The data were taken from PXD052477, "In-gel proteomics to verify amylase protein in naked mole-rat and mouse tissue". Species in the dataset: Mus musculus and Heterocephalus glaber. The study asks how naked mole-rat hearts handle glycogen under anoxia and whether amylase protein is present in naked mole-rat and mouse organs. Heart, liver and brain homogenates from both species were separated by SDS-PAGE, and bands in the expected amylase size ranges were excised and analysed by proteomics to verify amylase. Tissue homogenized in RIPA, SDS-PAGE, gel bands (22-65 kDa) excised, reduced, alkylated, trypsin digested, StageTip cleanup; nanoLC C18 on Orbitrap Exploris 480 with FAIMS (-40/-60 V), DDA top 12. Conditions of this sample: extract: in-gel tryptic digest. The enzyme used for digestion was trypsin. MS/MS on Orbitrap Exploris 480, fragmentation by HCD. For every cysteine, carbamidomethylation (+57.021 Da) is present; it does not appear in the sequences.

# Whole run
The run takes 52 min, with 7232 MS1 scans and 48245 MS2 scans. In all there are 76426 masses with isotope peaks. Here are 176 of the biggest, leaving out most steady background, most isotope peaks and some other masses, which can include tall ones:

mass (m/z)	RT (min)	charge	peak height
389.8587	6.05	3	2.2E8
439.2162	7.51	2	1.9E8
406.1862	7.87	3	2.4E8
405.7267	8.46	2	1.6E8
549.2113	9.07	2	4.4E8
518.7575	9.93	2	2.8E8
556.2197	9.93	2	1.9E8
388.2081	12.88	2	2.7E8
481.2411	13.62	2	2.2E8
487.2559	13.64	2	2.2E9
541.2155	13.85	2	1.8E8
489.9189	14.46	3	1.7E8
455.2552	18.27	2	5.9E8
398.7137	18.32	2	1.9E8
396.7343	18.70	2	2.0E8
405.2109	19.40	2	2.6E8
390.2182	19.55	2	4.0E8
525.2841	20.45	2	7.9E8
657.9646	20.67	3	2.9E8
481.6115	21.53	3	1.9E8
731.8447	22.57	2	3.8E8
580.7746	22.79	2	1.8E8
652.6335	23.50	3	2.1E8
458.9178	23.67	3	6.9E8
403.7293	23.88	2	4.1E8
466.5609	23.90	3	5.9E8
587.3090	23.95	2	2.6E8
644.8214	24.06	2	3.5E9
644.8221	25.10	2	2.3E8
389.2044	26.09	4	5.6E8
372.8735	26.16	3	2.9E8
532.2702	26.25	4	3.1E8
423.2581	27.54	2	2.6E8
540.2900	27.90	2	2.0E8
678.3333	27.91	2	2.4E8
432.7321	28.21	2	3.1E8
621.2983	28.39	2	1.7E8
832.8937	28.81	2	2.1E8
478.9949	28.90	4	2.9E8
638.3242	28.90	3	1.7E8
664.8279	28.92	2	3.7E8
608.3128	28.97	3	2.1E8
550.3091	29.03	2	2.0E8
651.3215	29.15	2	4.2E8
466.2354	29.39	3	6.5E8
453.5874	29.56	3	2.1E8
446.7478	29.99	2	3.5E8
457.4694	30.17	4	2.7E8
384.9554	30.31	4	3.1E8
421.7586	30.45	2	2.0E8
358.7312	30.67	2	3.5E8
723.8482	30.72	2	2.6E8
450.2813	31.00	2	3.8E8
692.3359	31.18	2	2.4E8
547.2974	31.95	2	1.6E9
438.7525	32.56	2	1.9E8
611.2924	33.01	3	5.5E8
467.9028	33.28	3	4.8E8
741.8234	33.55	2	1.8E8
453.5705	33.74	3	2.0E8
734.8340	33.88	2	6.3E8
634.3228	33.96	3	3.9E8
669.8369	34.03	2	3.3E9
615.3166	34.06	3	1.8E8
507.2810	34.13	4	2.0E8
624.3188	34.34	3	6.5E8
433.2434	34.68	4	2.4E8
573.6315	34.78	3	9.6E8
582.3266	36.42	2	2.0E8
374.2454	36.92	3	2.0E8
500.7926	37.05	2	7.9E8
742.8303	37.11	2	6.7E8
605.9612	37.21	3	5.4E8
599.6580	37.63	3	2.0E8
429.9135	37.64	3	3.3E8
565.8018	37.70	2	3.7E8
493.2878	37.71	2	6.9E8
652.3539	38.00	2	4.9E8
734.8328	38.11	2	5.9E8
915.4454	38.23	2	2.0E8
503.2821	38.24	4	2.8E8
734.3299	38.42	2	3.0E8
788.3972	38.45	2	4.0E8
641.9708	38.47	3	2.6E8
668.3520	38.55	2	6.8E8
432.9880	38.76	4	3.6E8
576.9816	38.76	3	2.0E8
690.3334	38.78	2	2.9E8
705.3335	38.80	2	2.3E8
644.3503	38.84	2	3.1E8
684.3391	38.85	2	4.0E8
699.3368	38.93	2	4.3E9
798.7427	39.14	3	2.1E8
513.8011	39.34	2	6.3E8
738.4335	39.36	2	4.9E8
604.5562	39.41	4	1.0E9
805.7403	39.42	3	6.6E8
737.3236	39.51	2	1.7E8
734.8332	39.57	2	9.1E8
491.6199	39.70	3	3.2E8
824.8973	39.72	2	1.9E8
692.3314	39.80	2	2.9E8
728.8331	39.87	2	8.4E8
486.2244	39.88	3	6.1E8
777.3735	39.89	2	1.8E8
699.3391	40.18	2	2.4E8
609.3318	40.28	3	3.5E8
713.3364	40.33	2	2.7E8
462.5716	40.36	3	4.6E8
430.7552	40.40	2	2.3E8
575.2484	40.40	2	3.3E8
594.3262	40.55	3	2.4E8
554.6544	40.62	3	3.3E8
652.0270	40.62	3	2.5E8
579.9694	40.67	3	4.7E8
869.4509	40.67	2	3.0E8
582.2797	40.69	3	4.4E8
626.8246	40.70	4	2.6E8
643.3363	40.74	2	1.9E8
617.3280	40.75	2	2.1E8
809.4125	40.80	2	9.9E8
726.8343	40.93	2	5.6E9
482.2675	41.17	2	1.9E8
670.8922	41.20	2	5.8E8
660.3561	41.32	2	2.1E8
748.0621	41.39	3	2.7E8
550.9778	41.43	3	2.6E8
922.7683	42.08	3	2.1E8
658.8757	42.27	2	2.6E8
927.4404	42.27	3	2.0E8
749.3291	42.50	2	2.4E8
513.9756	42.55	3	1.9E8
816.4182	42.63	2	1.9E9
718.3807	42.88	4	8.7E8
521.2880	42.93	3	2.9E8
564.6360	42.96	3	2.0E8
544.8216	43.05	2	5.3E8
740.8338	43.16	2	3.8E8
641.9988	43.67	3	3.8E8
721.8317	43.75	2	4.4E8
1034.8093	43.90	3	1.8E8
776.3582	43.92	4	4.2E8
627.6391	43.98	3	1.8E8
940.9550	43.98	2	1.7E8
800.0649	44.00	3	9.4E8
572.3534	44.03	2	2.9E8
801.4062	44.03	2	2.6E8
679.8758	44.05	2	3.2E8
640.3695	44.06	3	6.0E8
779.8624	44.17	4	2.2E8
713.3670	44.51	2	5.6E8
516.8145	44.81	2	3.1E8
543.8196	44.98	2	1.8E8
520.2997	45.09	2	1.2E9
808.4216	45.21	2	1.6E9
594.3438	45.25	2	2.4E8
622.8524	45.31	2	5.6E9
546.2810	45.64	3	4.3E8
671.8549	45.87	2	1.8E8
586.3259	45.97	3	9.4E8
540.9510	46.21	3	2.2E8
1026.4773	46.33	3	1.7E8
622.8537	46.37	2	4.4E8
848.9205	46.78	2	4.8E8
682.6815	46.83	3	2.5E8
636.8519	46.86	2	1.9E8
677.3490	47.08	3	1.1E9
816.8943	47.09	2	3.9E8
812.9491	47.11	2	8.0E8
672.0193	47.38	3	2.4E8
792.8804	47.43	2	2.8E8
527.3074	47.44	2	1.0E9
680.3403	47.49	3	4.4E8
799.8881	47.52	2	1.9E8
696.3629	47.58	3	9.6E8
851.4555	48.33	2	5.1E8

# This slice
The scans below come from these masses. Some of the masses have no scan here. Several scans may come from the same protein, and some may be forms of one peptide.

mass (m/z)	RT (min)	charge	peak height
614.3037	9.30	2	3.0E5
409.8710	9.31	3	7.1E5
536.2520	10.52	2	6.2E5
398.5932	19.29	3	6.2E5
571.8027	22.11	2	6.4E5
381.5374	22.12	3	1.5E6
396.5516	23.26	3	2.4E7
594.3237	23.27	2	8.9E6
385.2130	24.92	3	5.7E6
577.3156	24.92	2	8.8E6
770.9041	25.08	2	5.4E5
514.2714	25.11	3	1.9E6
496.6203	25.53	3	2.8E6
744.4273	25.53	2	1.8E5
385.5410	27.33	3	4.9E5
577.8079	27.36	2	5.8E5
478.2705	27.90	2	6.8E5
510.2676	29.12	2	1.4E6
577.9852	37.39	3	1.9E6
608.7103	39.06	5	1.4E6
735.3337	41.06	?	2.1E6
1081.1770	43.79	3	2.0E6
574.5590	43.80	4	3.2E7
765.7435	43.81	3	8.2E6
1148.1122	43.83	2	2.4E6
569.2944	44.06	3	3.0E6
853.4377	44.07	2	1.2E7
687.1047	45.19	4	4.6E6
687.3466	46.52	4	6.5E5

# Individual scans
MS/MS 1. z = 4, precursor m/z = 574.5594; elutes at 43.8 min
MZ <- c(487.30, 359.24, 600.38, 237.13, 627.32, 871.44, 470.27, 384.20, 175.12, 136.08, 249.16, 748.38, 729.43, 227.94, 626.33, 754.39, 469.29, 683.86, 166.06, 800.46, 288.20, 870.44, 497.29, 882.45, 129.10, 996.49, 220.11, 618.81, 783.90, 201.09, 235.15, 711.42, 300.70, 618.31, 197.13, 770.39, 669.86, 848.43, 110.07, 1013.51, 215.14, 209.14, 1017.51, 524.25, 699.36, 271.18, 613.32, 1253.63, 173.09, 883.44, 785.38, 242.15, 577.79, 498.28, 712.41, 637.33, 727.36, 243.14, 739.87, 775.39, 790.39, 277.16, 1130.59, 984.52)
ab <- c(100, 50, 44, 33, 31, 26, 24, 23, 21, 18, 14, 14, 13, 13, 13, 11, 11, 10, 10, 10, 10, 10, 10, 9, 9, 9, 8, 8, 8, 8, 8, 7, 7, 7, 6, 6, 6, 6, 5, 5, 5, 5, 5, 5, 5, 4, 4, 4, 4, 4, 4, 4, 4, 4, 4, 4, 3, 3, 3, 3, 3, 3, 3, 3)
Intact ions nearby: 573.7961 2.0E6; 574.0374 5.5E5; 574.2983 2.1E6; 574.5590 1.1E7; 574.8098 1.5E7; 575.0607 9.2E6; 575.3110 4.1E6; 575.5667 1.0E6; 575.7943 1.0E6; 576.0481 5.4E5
Annotation:
  175.12 y1
  288.20 y2
  359.24 y3
  487.30 y4
  600.38 y5
  300.70 y5++
  729.43 y6
  800.46 y7
  237.13 b2
  384.20 b3
  497.29 b4
  626.33 b5
  754.39 b6
  882.45 b7
  996.49 b8
  1253.63 b10
  627.32 b10++
  683.86 b11++
  748.38 b12++
  783.90 b13++
  848.43 b14++
  271.18 y2-NH3
  469.29 y4-H2O
  470.27 y4-NH3
  711.42 y6-H2O
  618.31 b10-H2O++
  618.81 b10-NH3++
  739.87 b12-NH3++
  775.39 b13-NH3++
  209.14 a2
  173.09 internal-EA-CO
  201.09 internal-EA
  215.14 internal-LE-CO
  242.15 internal-IQ
  243.14 internal-LE
  110.07 immonium H
Putative peptide: VHFLEQQNKEIEAEIQALR
Confidence: firm, 99%
Alternatives: none
Source protein: Neurofilament medium polypeptide (Nefm, A0AAX6PCW1, Heterocephalus glaber)

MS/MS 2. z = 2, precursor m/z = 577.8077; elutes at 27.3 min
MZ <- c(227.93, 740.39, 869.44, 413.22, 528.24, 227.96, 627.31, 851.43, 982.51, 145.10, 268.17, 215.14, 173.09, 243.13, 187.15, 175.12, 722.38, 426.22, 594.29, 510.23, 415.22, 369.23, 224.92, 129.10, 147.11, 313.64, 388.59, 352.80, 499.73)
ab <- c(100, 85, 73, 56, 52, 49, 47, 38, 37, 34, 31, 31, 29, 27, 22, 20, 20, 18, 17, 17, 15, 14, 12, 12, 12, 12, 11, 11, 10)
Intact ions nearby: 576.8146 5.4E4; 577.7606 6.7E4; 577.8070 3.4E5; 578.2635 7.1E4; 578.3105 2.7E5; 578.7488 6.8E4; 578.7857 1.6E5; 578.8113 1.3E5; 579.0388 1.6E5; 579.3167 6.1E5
Annotation:
  147.11 y1
  413.22 y3
  528.24 y4
  627.31 y5
  740.39 y6
  869.44 y7
  173.09 b2
  415.22 b4
  129.10 y1-H2O
  510.23 y4-H2O
  722.38 y6-H2O
  851.43 y7-H2O
  426.22 y7-H2O++
  268.17 b3-H2O
  145.10 a2
  187.15 internal-TL-CO
  215.14 internal-TL
  243.13 internal-LE
Putative peptide: ATLELVN[+0.9840]HEK
Confidence: firm, 99%
Alternatives: none
Source protein: Neurofilament medium polypeptide (Nefm, A0AAX6PCW1, Heterocephalus glaber)

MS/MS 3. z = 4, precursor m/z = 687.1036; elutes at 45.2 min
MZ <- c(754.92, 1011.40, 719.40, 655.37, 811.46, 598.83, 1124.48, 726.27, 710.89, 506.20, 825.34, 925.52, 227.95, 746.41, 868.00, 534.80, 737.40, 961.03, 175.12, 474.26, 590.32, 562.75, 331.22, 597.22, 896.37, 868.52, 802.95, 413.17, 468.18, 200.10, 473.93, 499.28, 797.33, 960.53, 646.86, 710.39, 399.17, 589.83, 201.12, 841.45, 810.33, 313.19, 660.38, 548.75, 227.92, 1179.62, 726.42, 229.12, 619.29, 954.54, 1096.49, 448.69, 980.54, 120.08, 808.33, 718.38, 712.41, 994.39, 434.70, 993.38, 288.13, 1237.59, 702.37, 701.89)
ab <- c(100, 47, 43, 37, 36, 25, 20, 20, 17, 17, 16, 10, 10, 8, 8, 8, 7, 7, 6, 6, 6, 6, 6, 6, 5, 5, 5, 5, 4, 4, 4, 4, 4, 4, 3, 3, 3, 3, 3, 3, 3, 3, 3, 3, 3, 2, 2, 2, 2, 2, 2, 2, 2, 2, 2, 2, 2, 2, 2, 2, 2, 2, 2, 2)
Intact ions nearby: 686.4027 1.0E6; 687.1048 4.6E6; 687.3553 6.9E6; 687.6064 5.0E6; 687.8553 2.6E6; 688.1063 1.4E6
Annotation:
  175.12 y1
  331.22 y2
  660.38 y5
  499.28 y8++
  534.80 y9++
  598.83 y10++
  655.37 y11++
  719.40 y12++
  754.92 y13++
  811.46 y14++
  868.00 y15++
  925.52 y16++
  961.03 y17++
  468.18 b4
  597.22 b5
  726.27 b6
  825.34 b7
  413.17 b7++
  896.37 b8
  448.69 b8++
  1011.40 b9
  506.20 b9++
  1124.48 b10
  562.75 b10++
  619.29 b11++
  980.54 y8-NH3
  1179.62 y10-NH3
  589.83 y10-H2O++
  590.32 y10-NH3++
  646.86 y11-NH3++
  710.39 y12-H2O++
  710.89 y12-NH3++
  746.41 y13-NH3++
  802.95 y14-NH3++
  993.38 b9-H2O
  1096.49 a10
  200.10 internal-AQ
  201.12 internal-TV
  229.12 internal-EV
  313.19 internal-LAQ
  994.39 b9-H2O isotope
Putative peptide: SNHEEEVADLLAQIQASHITVERR
Confidence: firm, 99%
Alternatives: none
Source protein: Neurofilament medium polypeptide (Nefm, A0AAX6PCW1, Heterocephalus glaber)

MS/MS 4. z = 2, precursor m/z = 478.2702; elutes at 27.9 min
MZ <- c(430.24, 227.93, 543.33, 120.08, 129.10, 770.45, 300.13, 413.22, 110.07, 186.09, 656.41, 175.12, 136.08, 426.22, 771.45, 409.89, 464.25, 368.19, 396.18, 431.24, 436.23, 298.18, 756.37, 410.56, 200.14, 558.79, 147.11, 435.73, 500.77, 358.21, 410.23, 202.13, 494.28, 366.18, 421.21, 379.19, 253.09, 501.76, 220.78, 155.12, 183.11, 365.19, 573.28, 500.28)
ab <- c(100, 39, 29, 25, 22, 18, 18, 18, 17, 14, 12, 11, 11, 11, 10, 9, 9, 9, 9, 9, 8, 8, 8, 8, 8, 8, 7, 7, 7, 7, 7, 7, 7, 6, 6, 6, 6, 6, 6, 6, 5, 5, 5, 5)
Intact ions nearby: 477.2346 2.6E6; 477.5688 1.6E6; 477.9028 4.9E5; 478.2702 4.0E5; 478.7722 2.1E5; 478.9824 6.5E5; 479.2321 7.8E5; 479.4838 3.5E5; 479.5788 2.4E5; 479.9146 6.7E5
Annotation:
  175.12 y1
  430.24 y4
  543.33 y5
  656.41 y6
  770.45 y7
  186.09 b2
  300.13 b3
  413.22 b4
  396.18 b4-NH3
Putative peptide: ANNLIPGTR
Confidence: firm, 99%
Alternatives: none
Source protein: Inositol-3-phosphate synthase 1 (ISYNA1, A0A0N8EUN1, Heterocephalus glaber)

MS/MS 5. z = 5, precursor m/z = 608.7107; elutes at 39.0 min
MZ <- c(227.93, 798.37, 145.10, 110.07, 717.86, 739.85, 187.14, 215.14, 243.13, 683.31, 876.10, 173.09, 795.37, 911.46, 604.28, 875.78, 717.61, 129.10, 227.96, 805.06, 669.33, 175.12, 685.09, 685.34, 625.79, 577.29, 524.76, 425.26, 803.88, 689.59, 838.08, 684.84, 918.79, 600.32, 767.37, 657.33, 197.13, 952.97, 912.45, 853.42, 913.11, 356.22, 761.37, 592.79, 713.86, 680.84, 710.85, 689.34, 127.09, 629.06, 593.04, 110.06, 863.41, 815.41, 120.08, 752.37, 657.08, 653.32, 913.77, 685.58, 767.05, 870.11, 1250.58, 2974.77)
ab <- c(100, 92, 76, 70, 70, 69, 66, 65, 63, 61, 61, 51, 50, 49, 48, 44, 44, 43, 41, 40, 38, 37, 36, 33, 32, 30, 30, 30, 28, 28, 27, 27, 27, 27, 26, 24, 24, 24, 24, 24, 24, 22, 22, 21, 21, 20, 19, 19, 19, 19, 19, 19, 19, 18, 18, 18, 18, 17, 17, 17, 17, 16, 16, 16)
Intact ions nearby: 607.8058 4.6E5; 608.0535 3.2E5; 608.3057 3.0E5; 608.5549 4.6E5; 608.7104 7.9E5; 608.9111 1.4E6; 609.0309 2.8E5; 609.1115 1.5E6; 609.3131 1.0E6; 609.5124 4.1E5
Annotation:
  175.12 y1
  425.26 y3
  669.33 y5
  798.37 y6
  911.46 y7
  524.76 y8++
  1250.58 y10
  625.79 y10++
  683.31 y11++
  739.85 y12++
  803.88 y13++
  853.42 y14++
  952.97 y16++
  767.05 y19+++
  805.06 y20+++
  838.08 y21+++
  875.78 y22+++
  918.79 y23+++
  173.09 b2
  795.37 y13-NH3++
  145.10 a2
  187.14 internal-TL-CO
  197.13 internal-TL-H2O
  215.14 internal-TL
  243.13 internal-LE
  356.22 internal-LEL
  110.07 immonium H
Putative peptide: ATLELVNHEKAQVQLDSDHLEEDIHR
Confidence: firm, 99%
Alternatives: none
Source protein: Neurofilament medium polypeptide (Nefm, A0AAX6PCW1, Heterocephalus glaber)

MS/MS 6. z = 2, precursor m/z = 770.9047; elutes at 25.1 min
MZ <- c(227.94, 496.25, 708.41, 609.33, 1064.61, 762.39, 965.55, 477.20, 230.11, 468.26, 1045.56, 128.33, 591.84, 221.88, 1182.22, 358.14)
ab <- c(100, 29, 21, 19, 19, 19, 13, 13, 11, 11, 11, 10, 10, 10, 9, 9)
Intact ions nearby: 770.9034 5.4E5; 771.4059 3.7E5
Annotation:
  477.20 y4
  1045.56 y9
  496.25 b5
  609.33 b6
  708.41 b7
  965.55 b9
  1064.61 b10
  358.14 y3-H2O
  762.39 precursor-NH3++
  230.11 internal-TQ
Putative peptide: VTSHAIVKEVTQND
Confidence: good, 90%
Alternatives: none
Source protein: Neurofilament medium polypeptide (Nefm, A0AAX6PCW1, Heterocephalus glaber)

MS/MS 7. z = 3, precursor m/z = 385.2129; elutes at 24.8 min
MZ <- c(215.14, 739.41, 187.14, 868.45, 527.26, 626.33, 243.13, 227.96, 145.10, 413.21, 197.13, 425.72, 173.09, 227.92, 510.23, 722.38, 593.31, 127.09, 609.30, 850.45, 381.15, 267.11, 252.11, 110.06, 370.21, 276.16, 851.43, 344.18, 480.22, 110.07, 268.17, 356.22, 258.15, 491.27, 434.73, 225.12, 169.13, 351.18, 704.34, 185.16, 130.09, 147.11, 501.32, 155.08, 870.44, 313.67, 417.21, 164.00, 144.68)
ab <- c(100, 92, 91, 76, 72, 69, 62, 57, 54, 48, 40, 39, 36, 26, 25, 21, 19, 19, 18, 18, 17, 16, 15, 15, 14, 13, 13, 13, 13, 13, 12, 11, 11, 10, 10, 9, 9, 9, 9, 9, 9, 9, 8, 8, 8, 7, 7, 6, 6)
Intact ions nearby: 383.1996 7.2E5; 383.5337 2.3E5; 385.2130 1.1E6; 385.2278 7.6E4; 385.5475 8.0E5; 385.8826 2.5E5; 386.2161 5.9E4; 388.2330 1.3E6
Compared with scan 2, this peptide measures about 0.98 Da lighter. The peaks in common include that scan's b2, y1 and y3. Moved by the same mass: scan 2's y4 to 527.26, y5 to 626.33, y6 to 739.41, y7 to 868.45.
Annotation:
  147.11 y1
  276.16 y2
  413.21 y3
  527.26 y4
  626.33 y5
  313.67 y5++
  739.41 y6
  370.21 y6++
  868.45 y7
  434.73 y7++
  491.27 y8++
  173.09 b2
  130.09 y1-NH3
  258.15 y2-H2O
  510.23 y4-NH3
  609.30 y5-NH3
  722.38 y6-NH3
  850.45 y7-H2O
  851.43 y7-NH3
  425.72 y7-H2O++
  155.08 b2-H2O
  268.17 b3-H2O
  145.10 a2
  187.14 internal-TL-CO
  197.13 internal-TL-H2O
  215.14 internal-TL
  225.12 internal-LE-H2O
  243.13 internal-LE
  252.11 internal-NH
  267.11 internal-HE
  344.18 internal-TLE
  351.18 internal-VNH
  356.22 internal-LEL
  381.15 internal-NHE
  480.22 internal-VNHE
  110.07 immonium H
Putative peptide: ATLELVNHEK
Confidence: firm, 99%
Alternatives: none
Source protein: Neurofilament medium polypeptide (Nefm, A0AAX6PCW1, Heterocephalus glaber)

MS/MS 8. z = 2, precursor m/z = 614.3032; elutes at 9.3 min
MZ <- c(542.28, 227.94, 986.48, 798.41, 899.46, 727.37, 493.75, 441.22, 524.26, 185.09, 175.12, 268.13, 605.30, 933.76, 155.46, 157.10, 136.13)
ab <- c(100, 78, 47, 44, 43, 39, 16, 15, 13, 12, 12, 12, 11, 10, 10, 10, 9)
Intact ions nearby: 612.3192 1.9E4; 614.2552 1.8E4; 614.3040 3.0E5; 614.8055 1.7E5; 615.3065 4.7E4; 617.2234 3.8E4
Annotation:
  175.12 y1
  727.37 y6
  798.41 y7
  899.46 y8
  986.48 y9
  493.75 y9++
  542.28 y10++
  441.22 y8-H2O++
  605.30 precursor-H2O++
  157.10 internal-SP-CO
  185.09 internal-SP
Putative peptide: GSPSTASSSYKR
Confidence: firm, 99%
Alternatives: none
Source protein: Neurofilament medium polypeptide (Nefm, A0AAX6PCW1, Heterocephalus glaber)

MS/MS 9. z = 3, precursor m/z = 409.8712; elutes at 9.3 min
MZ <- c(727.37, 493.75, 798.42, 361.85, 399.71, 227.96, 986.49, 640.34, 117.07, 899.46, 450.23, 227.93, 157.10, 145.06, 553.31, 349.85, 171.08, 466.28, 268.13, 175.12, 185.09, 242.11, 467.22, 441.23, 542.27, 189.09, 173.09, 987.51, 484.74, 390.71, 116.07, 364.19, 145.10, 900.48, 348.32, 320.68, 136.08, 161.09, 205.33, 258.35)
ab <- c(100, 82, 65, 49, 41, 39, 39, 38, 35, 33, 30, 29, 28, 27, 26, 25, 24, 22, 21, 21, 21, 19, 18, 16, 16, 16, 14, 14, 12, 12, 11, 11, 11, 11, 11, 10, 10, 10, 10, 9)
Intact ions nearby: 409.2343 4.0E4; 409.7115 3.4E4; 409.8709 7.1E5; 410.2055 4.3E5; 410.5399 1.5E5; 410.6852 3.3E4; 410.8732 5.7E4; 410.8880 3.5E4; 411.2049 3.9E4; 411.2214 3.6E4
The same neutral mass as scan 8, in a different charge state and at about the same time. Shared peaks include scan 8's y1, y6, y7, y8, y9, y9++ and y10++.
Annotation:
  175.12 y1
  466.28 y3
  553.31 y4
  640.34 y5
  320.68 y5++
  727.37 y6
  364.19 y6++
  798.42 y7
  399.71 y7++
  899.46 y8
  450.23 y8++
  986.49 y9
  493.75 y9++
  542.27 y10++
  361.85 y10+++
  145.06 b2
  242.11 b3
  441.23 y8-H2O++
  484.74 y9-H2O++
  117.07 a2
  145.10 internal-TA-CO
  157.10 internal-SP-CO
  161.09 internal-ST-CO
  171.08 internal-ST-H2O
  173.09 internal-TA
  185.09 internal-SP
  189.09 internal-ST
  136.08 immonium Y
Putative peptide: GSPSTASSSYKR
Confidence: firm, 99%
Alternatives: none
Source protein: Neurofilament medium polypeptide (Nefm, A0AAX6PCW1, Heterocephalus glaber)

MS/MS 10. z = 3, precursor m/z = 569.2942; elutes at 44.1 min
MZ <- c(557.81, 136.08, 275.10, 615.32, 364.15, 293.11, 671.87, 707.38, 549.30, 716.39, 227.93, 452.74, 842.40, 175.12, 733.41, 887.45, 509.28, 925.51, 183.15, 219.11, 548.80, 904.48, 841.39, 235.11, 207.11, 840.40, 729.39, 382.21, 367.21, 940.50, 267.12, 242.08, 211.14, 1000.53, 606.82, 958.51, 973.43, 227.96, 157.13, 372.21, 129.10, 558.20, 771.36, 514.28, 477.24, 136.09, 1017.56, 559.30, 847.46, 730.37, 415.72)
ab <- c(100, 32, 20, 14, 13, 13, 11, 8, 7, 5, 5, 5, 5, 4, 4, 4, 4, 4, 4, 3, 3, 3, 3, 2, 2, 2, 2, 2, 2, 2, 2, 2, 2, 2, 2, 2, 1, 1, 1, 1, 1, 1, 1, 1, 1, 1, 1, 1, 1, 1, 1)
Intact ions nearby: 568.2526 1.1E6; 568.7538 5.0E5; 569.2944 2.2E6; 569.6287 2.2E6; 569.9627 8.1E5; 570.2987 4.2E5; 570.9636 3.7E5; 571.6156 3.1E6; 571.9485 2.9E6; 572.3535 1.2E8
Annotation:
  175.12 y1
  733.41 y6
  367.21 y6++
  847.46 y7
  904.48 y8
  452.74 y8++
  1017.56 y9
  509.28 y9++
  557.81 y10++
  615.32 y11++
  671.87 y12++
  707.38 y13++
  293.11 b2
  364.15 b3
  716.39 y6-NH3
  415.72 y7-NH3++
  887.45 y8-NH3
  1000.53 y9-NH3
  549.30 y10-NH3++
  606.82 y11-NH3++
  275.10 b2-H2O
  183.15 internal-PL-CO
  207.11 internal-YA-CO
  211.14 internal-PL
  235.11 internal-YA
  382.21 internal-PLGN
  559.30 internal-PAAYR
  136.08 immonium Y
Putative peptide: [+42.0106]-SYALDPLGNPAAYRR
Confidence: firm, 99%
Alternatives: none
Source protein: Neurofilament medium polypeptide (Nefm, A0AAX6PCW1, Heterocephalus glaber)

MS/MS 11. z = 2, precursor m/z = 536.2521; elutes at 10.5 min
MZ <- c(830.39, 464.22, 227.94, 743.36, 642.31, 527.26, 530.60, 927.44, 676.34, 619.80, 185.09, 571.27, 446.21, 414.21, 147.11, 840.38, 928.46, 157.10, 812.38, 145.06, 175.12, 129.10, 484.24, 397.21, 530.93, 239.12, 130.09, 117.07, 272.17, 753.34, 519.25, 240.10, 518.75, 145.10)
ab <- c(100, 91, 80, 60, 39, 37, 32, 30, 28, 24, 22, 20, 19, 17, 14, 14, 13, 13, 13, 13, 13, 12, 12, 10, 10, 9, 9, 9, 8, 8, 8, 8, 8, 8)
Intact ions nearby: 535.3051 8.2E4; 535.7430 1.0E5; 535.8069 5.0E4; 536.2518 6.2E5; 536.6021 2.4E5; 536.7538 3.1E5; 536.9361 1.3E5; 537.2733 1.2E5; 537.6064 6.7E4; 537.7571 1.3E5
Compared with scan 9, this peptide measures about 156.10 Da lighter. Shared peaks include that scan's b2. Moved by the same mass: that scan's y4 to 397.21 (y3 here), y5 to 484.24 (y4 here), y6 to 571.27 (y5 here), y7 to 642.31 (y6 here), y8 to 743.36 (y7 here).
Annotation:
  147.11 y1
  397.21 y3
  484.24 y4
  571.27 y5
  642.31 y6
  743.36 y7
  830.39 y8
  927.44 y9
  464.22 y9++
  145.06 b2
  129.10 y1-H2O
  130.09 y1-NH3
  812.38 y8-H2O
  117.07 a2
  157.10 internal-SP-CO
  185.09 internal-SP
Putative peptide: GSPSTASSSYK
Confidence: firm, 99%
Alternatives: none
Source protein: Neurofilament medium polypeptide (Nefm, A0AAX6PCW1, Heterocephalus glaber)

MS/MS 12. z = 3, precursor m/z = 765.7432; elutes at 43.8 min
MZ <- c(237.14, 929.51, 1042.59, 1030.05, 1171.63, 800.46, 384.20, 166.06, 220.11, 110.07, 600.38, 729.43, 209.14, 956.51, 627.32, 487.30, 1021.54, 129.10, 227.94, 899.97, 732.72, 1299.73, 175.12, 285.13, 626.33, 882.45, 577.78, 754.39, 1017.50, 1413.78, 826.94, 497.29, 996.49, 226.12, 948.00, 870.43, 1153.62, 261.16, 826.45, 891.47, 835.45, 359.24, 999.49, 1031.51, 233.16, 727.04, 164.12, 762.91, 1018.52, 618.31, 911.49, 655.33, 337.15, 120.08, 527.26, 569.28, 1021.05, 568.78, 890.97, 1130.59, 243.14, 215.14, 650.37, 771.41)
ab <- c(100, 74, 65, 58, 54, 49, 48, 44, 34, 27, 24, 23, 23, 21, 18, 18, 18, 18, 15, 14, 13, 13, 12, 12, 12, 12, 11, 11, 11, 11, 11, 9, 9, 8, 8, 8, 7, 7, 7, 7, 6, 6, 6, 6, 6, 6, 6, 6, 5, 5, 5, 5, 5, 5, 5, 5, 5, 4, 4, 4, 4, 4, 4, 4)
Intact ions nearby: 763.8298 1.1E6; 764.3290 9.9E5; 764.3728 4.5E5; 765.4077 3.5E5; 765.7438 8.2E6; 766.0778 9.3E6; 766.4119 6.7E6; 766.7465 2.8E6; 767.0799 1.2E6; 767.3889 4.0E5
The same neutral mass as scan 1, in a different charge state and at about the same time. Recurring here: scan 1's b8, b10++, y1, y3, y4, y5, y6 and y7.
Annotation:
  175.12 y1
  359.24 y3
  487.30 y4
  600.38 y5
  729.43 y6
  800.46 y7
  929.51 y8
  1042.59 y9
  1171.63 y10
  1299.73 y11
  650.37 y11++
  1413.78 y12
  771.41 y13++
  835.45 y14++
  899.97 y15++
  956.51 y16++
  1030.05 y17++
  732.72 y18+++
  237.14 b2
  384.20 b3
  497.29 b4
  626.33 b5
  754.39 b6
  882.45 b7
  996.49 b8
  627.32 b10++
  911.49 y8-H2O
  1153.62 y10-H2O
  762.91 y13-NH3++
  826.45 y14-H2O++
  826.94 y14-NH3++
  890.97 y15-H2O++
  891.47 y15-NH3++
  948.00 y16-NH3++
  1021.54 y17-NH3++
  618.31 b10-H2O++
  209.14 a2
  233.16 internal-FL-CO
  261.16 internal-FL
  285.13 internal-HF
  527.26 internal-HFLE
  110.07 immonium H
  120.08 immonium F
Putative peptide: VHFLEQQNKEIEAEIQALR
Confidence: firm, 99%
Alternatives: none
Source protein: Neurofilament medium polypeptide (Nefm, A0AAX6PCW1, Heterocephalus glaber)

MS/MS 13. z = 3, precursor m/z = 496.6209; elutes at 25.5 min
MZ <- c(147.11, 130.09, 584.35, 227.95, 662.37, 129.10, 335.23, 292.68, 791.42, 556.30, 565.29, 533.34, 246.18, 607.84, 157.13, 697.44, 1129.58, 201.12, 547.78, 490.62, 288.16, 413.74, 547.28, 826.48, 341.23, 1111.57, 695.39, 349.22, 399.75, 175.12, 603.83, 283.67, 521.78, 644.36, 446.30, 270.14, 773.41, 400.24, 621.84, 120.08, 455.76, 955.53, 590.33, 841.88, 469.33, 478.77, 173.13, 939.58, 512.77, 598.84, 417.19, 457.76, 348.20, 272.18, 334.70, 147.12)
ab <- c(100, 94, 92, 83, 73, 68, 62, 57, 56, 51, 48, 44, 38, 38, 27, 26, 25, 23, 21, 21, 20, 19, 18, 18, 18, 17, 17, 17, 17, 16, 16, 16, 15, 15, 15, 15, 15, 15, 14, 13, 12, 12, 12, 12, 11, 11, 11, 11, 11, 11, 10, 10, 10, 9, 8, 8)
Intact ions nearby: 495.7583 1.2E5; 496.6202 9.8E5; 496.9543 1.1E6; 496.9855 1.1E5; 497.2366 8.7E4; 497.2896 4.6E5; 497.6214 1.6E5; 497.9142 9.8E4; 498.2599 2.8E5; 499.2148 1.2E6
Annotation:
  147.11 y1
  246.18 y2
  446.30 y4
  533.34 y5
  662.37 y6
  791.42 y7
  341.23 b3
  469.33 b4
  584.35 b5
  292.68 b5++
  697.44 b6
  349.22 b6++
  826.48 b7
  413.74 b7++
  955.53 b8
  521.78 b9++
  1129.58 b10
  565.29 b10++
  621.84 b11++
  129.10 y1-H2O
  130.09 y1-NH3
  644.36 y6-H2O
  773.41 y7-H2O
  283.67 b5-H2O++
  512.77 b9-H2O++
  1111.57 b10-H2O
  556.30 b10-H2O++
  157.13 a2
  490.62 precursor-H2O+++
  173.13 internal-SL-CO
  201.12 internal-SL
Putative peptide: ALRKDIEESSLVK
Confidence: firm, 99%
Alternatives: none
Source protein: Neurofilament medium polypeptide (Nefm, A0AAX6PCW1, Heterocephalus glaber)

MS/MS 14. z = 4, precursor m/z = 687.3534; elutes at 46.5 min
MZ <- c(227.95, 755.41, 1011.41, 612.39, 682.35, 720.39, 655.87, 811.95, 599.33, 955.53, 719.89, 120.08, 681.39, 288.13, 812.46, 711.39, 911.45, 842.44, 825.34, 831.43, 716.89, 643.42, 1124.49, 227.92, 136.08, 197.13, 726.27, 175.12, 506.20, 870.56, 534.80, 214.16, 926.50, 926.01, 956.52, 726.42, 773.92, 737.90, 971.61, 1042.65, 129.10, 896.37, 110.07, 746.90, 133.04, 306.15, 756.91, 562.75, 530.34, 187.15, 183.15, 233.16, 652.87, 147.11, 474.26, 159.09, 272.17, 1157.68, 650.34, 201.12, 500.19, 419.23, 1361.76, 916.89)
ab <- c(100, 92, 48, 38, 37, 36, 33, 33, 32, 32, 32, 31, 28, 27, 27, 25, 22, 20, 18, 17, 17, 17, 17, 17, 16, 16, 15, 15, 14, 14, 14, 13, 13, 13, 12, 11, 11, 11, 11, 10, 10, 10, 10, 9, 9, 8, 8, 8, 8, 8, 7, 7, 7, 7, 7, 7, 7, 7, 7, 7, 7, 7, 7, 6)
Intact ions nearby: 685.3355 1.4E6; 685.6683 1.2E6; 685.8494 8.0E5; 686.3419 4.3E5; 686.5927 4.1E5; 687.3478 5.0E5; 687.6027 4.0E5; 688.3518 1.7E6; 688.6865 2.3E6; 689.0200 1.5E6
Relative to scan 3, the neutral mass is about 1.00 Da heavier. Recurring here: scan 3's b7, b8, b9, b9++, b10, b10++, y1 and y9++. Moved by the same mass, divided by the ion's charge: that scan's y10++ to 599.33, y11++ to 655.87, y12++ to 719.89, y13++ to 755.41, y14++ to 811.95.
Annotation:
  175.12 y1
  534.80 y9++
  599.33 y10++
  655.87 y11++
  719.89 y12++
  755.41 y13++
  811.95 y14++
  926.01 y16++
  726.27 b6
  825.34 b7
  896.37 b8
  1011.41 b9
  506.20 b9++
  1124.49 b10
  562.75 b10++
  711.39 y12-NH3++
  746.90 y13-NH3++
  110.07 immonium H
  720.39 y12++ isotope
Putative peptide: SNHEEEVADLLAQIQ[+0.9840]ASHITVERR
Confidence: good, 90%
Alternatives: none
Source protein: Neurofilament medium polypeptide (Nefm, A0AAX6PCW1, Heterocephalus glaber)

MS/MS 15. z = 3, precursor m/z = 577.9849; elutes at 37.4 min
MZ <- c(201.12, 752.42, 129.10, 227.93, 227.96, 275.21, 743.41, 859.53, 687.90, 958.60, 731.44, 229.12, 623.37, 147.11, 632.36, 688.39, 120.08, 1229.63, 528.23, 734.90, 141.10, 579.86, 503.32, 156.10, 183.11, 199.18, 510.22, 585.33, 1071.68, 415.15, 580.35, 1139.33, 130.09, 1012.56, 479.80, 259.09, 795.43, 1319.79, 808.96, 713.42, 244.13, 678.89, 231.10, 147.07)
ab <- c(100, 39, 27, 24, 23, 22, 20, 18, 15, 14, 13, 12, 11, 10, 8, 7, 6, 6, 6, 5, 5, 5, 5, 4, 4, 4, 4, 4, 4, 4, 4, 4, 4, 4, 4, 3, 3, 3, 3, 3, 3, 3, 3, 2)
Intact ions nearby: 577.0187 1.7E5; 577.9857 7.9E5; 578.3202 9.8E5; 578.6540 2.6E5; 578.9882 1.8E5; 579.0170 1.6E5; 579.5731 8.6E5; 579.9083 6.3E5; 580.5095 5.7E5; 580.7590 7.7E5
Annotation:
  147.11 y1
  275.21 y2
  503.32 y4
  632.36 y5
  731.44 y6
  859.53 y7
  958.60 y8
  479.80 y8++
  1071.68 y9
  579.86 y10++
  623.37 y11++
  687.90 y12++
  752.42 y13++
  808.96 y14++
  229.12 b2
  1229.63 b11
  129.10 y1-H2O
  130.09 y1-NH3
  713.42 y6-H2O
  678.89 y12-H2O++
  743.41 y13-H2O++
  201.12 a2
  231.10 internal-EE-CO
  244.13 internal-DK
  259.09 internal-EE
Putative peptide: DIEESSLVKVELDKK
Confidence: firm, 99%
Alternatives: none
Source protein: Neurofilament medium polypeptide (Nefm, A0AAX6PCW1, Heterocephalus glaber)

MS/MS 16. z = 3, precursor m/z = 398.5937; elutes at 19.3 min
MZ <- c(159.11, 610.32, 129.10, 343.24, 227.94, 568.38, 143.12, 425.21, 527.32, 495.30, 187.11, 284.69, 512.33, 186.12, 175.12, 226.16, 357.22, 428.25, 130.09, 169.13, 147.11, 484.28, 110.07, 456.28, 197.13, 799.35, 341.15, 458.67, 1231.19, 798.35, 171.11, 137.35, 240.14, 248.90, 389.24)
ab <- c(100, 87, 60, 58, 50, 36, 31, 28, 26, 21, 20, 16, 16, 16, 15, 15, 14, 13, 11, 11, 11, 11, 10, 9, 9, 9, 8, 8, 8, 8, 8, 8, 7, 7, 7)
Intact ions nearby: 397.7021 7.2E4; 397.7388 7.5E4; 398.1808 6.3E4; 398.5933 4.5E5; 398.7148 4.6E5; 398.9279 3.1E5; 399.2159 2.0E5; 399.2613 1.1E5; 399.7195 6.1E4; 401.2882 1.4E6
Annotation:
  147.11 y1
  343.24 y3
  568.38 y5
  284.69 y5++
  512.33 y9++
  171.11 b2
  428.25 b4
  527.32 b5
  129.10 y1-H2O
  130.09 y1-NH3
  143.12 a2
  357.22 internal-VKE
  456.28 internal-VKEV
Putative peptide: AVKEVVPKPVK
Confidence: good, 90%
Alternatives: none
Source protein: Neurofilament medium polypeptide (Nefm, A0AAX6PCW1, Heterocephalus glaber)

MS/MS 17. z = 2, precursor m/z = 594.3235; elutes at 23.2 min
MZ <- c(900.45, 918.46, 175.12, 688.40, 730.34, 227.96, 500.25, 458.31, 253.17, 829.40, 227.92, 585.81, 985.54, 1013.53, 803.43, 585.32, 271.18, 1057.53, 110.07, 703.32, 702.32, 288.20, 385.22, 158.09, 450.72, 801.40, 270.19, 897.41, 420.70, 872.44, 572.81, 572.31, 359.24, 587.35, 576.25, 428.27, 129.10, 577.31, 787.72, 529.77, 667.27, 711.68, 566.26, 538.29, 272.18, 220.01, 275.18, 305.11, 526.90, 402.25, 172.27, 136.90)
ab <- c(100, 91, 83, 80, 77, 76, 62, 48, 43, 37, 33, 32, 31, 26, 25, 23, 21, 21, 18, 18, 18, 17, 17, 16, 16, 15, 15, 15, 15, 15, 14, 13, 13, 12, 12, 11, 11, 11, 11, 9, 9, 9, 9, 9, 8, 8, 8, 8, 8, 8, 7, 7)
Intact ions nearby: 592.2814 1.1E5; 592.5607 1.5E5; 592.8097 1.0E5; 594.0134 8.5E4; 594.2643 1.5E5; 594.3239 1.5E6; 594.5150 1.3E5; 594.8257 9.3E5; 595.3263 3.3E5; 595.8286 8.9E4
Annotation:
  175.12 y1
  288.20 y2
  359.24 y3
  458.31 y4
  587.35 y5
  688.40 y6
  803.43 y7
  918.46 y8
  270.19 b2
  385.22 b3
  500.25 b4
  730.34 b6
  829.40 b7
  900.45 b8
  450.72 b8++
  1013.53 b9
  158.09 y1-NH3
  271.18 y2-NH3
  1057.53 y9-NH3
  253.17 b2-NH3
  985.54 a9
  585.32 precursor-H2O++
  585.81 precursor-NH3++
Putative peptide: LRDDTEVAIR
Confidence: firm, 99%
Alternatives: none
Source protein: Neurofilament medium polypeptide (Nefm, A0AAX6PCW1, Heterocephalus glaber)

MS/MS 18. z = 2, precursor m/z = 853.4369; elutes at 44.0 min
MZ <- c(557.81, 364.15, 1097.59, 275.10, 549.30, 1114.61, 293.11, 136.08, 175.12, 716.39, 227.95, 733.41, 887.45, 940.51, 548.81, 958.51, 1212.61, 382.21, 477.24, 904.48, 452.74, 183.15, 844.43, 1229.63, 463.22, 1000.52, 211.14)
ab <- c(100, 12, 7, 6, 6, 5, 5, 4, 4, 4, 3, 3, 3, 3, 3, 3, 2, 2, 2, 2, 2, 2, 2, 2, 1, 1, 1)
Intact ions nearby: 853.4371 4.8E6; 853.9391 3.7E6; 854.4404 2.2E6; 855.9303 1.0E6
Same neutral mass as scan 10, in a different charge state and at about the same time. The peaks in common include that scan's b2, b3, y1, y6, y8, y8++ and y10++.
Annotation:
  175.12 y1
  733.41 y6
  904.48 y8
  452.74 y8++
  1114.61 y10
  557.81 y10++
  1229.63 y11
  293.11 b2
  364.15 b3
  477.24 b4
  1212.61 b12
  716.39 y6-NH3
  887.45 y8-NH3
  1000.52 y9-NH3
  1097.59 y10-NH3
  549.30 y10-NH3++
  275.10 b2-H2O
  844.43 precursor-H2O++
  183.15 internal-PL-CO
  211.14 internal-PL
  382.21 internal-PLGN
  463.22 internal-YALD
  136.08 immonium Y
Putative peptide: [+42.0106]-SYALDPLGNPAAYRR
Confidence: firm, 99%
Alternatives: none
Source protein: Neurofilament medium polypeptide (Nefm, A0AAX6PCW1, Heterocephalus glaber)

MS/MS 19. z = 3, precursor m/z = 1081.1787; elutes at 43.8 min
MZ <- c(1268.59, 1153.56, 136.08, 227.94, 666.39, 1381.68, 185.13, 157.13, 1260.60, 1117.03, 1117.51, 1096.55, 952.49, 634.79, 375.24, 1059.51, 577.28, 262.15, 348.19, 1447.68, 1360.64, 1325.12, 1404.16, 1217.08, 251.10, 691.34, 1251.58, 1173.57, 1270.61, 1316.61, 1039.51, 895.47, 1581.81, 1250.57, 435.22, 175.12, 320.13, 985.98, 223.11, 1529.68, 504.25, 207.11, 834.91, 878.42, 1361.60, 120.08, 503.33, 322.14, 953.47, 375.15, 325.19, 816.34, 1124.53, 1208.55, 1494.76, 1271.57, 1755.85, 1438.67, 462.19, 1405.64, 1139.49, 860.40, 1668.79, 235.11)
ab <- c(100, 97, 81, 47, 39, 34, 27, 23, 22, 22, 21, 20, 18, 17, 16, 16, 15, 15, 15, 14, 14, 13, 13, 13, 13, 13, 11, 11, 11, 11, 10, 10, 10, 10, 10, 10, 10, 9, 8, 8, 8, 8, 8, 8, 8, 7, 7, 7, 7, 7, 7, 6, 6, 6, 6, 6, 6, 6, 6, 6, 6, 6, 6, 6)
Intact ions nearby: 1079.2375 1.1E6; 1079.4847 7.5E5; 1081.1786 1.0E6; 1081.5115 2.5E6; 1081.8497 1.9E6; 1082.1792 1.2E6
Annotation:
  175.12 y1
  262.15 y2
  375.24 y3
  503.33 y4
  666.39 y5
  895.47 y8
  952.49 y9
  1039.51 y10
  1096.55 y11
  1153.56 y12
  577.28 y12++
  1268.59 y13
  634.79 y13++
  1381.68 y14
  691.34 y14++
  1494.76 y15
  1581.81 y16
  834.91 y17++
  1755.85 y18
  878.42 y18++
  985.98 y20++
  1059.51 y21++
  1117.03 y22++
  1173.57 y23++
  1217.08 y24++
  1260.60 y25++
  1325.12 y26++
  1360.64 y27++
  1404.16 y28++
  1447.68 y29++
  185.13 b2
  348.19 b3
  435.22 b4
  1124.53 b11
  1271.57 b12
  325.19 y5-NH3++
  1250.57 y13-H2O
  1251.58 y13-NH3
  1208.55 y24-NH3++
  1316.61 y26-NH3++
  1438.67 y29-H2O++
  504.25 b5-H2O
  157.13 a2
  207.11 internal-AY-CO
  223.11 internal-YS-CO
  235.11 internal-AY
  251.10 internal-YS
  322.14 internal-AYS
  375.15 internal-SSAE
  120.08 immonium F
  136.08 immonium Y
Putative peptide: LAYSSAESSLDFSQSSSLLN[+0.9840]GGSGGGDYKLSR
Confidence: firm, 99%
Alternatives: none
Source protein: Neurofilament medium polypeptide (Nefm, A0AAX6PCW1, Heterocephalus glaber)

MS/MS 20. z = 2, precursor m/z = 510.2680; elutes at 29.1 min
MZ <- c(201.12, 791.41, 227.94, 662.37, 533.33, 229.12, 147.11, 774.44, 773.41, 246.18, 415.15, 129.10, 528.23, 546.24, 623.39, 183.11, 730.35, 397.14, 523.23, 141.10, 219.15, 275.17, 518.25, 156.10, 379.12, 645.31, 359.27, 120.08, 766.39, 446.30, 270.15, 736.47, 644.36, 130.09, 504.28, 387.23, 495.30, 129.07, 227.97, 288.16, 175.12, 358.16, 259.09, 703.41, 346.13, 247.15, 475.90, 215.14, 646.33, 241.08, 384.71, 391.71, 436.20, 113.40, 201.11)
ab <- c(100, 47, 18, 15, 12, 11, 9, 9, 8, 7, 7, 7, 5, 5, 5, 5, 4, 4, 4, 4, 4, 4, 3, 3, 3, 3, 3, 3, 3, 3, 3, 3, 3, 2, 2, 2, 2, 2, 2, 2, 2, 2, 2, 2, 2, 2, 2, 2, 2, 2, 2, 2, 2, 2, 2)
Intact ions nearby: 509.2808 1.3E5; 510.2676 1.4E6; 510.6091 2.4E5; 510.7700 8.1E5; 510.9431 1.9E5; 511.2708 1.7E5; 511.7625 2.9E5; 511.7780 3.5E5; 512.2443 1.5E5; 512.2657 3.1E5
Against scan 13, this peptide measures about 468.32 Da lighter. Shared peaks include scan 13's y1, y2, y4, y5, y6 and y7. Shifted by that mass: that scan's b6 to 229.12 (b2 here), b7 to 358.16 (b3 here).
Annotation:
  147.11 y1
  246.18 y2
  359.27 y3
  446.30 y4
  533.33 y5
  662.37 y6
  791.41 y7
  229.12 b2
  358.16 b3
  129.10 y1-H2O
  130.09 y1-NH3
  215.14 y4-NH3++
  644.36 y6-H2O
  773.41 y7-H2O
  201.12 a2
  241.08 internal-EE-H2O
  259.09 internal-EE
  346.13 internal-EES
  387.23 internal-SSLV
Putative peptide: DIEESSLVK
Confidence: firm, 99%
Alternatives: none
Source protein: Neurofilament medium polypeptide (Nefm, A0AAX6PCW1, Heterocephalus glaber)

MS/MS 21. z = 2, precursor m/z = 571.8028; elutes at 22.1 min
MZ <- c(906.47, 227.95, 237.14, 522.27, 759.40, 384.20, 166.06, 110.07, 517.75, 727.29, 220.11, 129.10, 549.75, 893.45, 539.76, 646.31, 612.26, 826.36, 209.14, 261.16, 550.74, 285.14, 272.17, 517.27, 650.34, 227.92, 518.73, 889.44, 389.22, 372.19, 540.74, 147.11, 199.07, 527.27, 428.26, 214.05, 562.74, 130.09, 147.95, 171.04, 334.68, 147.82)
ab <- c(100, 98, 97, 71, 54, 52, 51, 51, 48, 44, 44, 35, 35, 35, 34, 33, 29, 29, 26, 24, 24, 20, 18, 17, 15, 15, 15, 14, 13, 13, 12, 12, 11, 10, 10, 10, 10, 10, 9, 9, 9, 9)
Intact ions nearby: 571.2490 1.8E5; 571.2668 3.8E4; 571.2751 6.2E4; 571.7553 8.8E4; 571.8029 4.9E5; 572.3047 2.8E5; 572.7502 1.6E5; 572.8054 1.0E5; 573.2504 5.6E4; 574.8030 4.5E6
Against scan 12, the neutral mass is about 1152.62 Da lighter. Shared peaks include scan 12's b2 and b3. Shifted by that mass: that scan's y11 to 147.11 (y1 here), y12 to 261.16 (y2 here).
Annotation:
  147.11 y1
  261.16 y2
  389.22 y3
  517.27 y4
  646.31 y5
  759.40 y6
  906.47 y7
  522.27 y8++
  237.14 b2
  384.20 b3
  129.10 y1-H2O
  130.09 y1-NH3
  372.19 y3-NH3
  889.44 y7-NH3
  209.14 a2
  285.14 internal-HF
  527.27 internal-HFLE
  110.07 immonium H
Putative peptide: VHFLEQQNK
Confidence: firm, 99%
Alternatives: none
Source protein: Neurofilament medium polypeptide (Nefm, A0AAX6PCW1, Heterocephalus glaber)

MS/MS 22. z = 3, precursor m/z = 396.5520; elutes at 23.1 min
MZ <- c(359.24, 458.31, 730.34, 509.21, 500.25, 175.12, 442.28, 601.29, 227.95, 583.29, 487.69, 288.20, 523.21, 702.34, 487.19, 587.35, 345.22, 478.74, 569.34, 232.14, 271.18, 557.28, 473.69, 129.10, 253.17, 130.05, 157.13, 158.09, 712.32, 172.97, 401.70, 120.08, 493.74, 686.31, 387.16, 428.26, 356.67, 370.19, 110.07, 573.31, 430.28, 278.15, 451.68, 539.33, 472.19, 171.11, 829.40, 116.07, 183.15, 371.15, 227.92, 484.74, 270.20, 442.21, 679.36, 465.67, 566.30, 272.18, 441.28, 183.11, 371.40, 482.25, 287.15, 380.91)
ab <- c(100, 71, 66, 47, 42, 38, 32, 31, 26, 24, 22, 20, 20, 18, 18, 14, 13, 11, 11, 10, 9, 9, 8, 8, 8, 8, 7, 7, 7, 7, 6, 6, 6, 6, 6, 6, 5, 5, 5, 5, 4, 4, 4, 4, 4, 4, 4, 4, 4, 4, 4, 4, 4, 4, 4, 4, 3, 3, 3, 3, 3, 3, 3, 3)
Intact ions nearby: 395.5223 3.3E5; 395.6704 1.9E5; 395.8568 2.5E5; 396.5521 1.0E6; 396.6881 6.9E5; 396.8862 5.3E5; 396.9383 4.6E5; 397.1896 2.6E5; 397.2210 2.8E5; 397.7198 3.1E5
The same neutral mass as scan 17, in a different charge state and at about the same time. The peaks in common include scan 17's b4, b6, b7, y1, y2, y3, y4 and y5.
Annotation:
  175.12 y1
  288.20 y2
  359.24 y3
  458.31 y4
  587.35 y5
  270.20 b2
  500.25 b4
  601.29 b5
  730.34 b6
  829.40 b7
  158.09 y1-NH3
  271.18 y2-NH3
  441.28 y4-NH3
  569.34 y5-H2O
  253.17 b2-NH3
  583.29 b5-H2O
  712.32 b6-H2O
  356.67 b6-H2O++
  442.21 b8-NH3++
  702.34 a6
  171.11 internal-VA
  387.16 internal-RDD
Putative peptide: LRDDTEVAIR
Confidence: firm, 99%
Alternatives: none
Source protein: Neurofilament medium polypeptide (Nefm, A0AAX6PCW1, Heterocephalus glaber)

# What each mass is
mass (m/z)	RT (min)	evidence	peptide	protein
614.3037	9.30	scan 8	GSPSTASSSYKR	Nefm
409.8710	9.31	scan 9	GSPSTASSSYKR	Nefm
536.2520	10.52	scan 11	GSPSTASSSYK	Nefm
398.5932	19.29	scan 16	AVKEVVPKPVK	Nefm
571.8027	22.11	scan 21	VHFLEQQNK	Nefm
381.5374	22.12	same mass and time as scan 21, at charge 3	VHFLEQQNK	Nefm
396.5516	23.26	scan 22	LRDDTEVAIR	Nefm
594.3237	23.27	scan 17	LRDDTEVAIR	Nefm
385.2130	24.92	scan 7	ATLELVNHEK	Nefm
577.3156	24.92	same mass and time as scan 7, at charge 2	ATLELVNHEK	Nefm
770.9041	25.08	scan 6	VTSHAIVKEVTQND	Nefm
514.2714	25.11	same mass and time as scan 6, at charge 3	VTSHAIVKEVTQND	Nefm
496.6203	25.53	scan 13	ALRKDIEESSLVK	Nefm
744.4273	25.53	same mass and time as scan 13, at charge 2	ALRKDIEESSLVK	Nefm
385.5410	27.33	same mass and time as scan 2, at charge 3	ATLELVN[+0.9840]HEK	Nefm
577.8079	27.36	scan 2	ATLELVN[+0.9840]HEK	Nefm
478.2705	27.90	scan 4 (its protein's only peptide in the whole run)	ANNLIPGTR	ISYNA1 (rests on one peptide)
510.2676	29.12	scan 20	DIEESSLVK	Nefm
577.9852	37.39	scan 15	DIEESSLVKVELDKK	Nefm
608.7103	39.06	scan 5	ATLELVNHEKAQVQLDSDHLEEDIHR	Nefm
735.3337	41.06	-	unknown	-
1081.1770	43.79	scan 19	LAYSSAESSLDFSQSSSLLN[+0.9840]GGSGGGDYKLSR	Nefm
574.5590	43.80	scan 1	VHFLEQQNKEIEAEIQALR	Nefm
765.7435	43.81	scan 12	VHFLEQQNKEIEAEIQALR	Nefm
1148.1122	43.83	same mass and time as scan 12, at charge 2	VHFLEQQNKEIEAEIQALR	Nefm
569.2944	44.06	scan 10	[+42.0106]-SYALDPLGNPAAYRR	Nefm
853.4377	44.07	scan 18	[+42.0106]-SYALDPLGNPAAYRR	Nefm
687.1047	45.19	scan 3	SNHEEEVADLLAQIQASHITVERR	Nefm
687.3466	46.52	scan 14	SNHEEEVADLLAQIQ[+0.9840]ASHITVERR	Nefm

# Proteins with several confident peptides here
- Scans 1, 2, 3, 5, 6, 7, 8, 9, 10, 11, 12, 13, 14, 15, 16, 17, 18, 19, 20, 21 and 22: 15 peptides of Neurofilament medium polypeptide (Nefm, A0AAX6PCW1, Heterocephalus glaber). These scans cover residues 2-16, 43-54, 62-93, 114-132, 154-179, 190-218, 231-254, 677-687 and 841-854 of its 854 residues.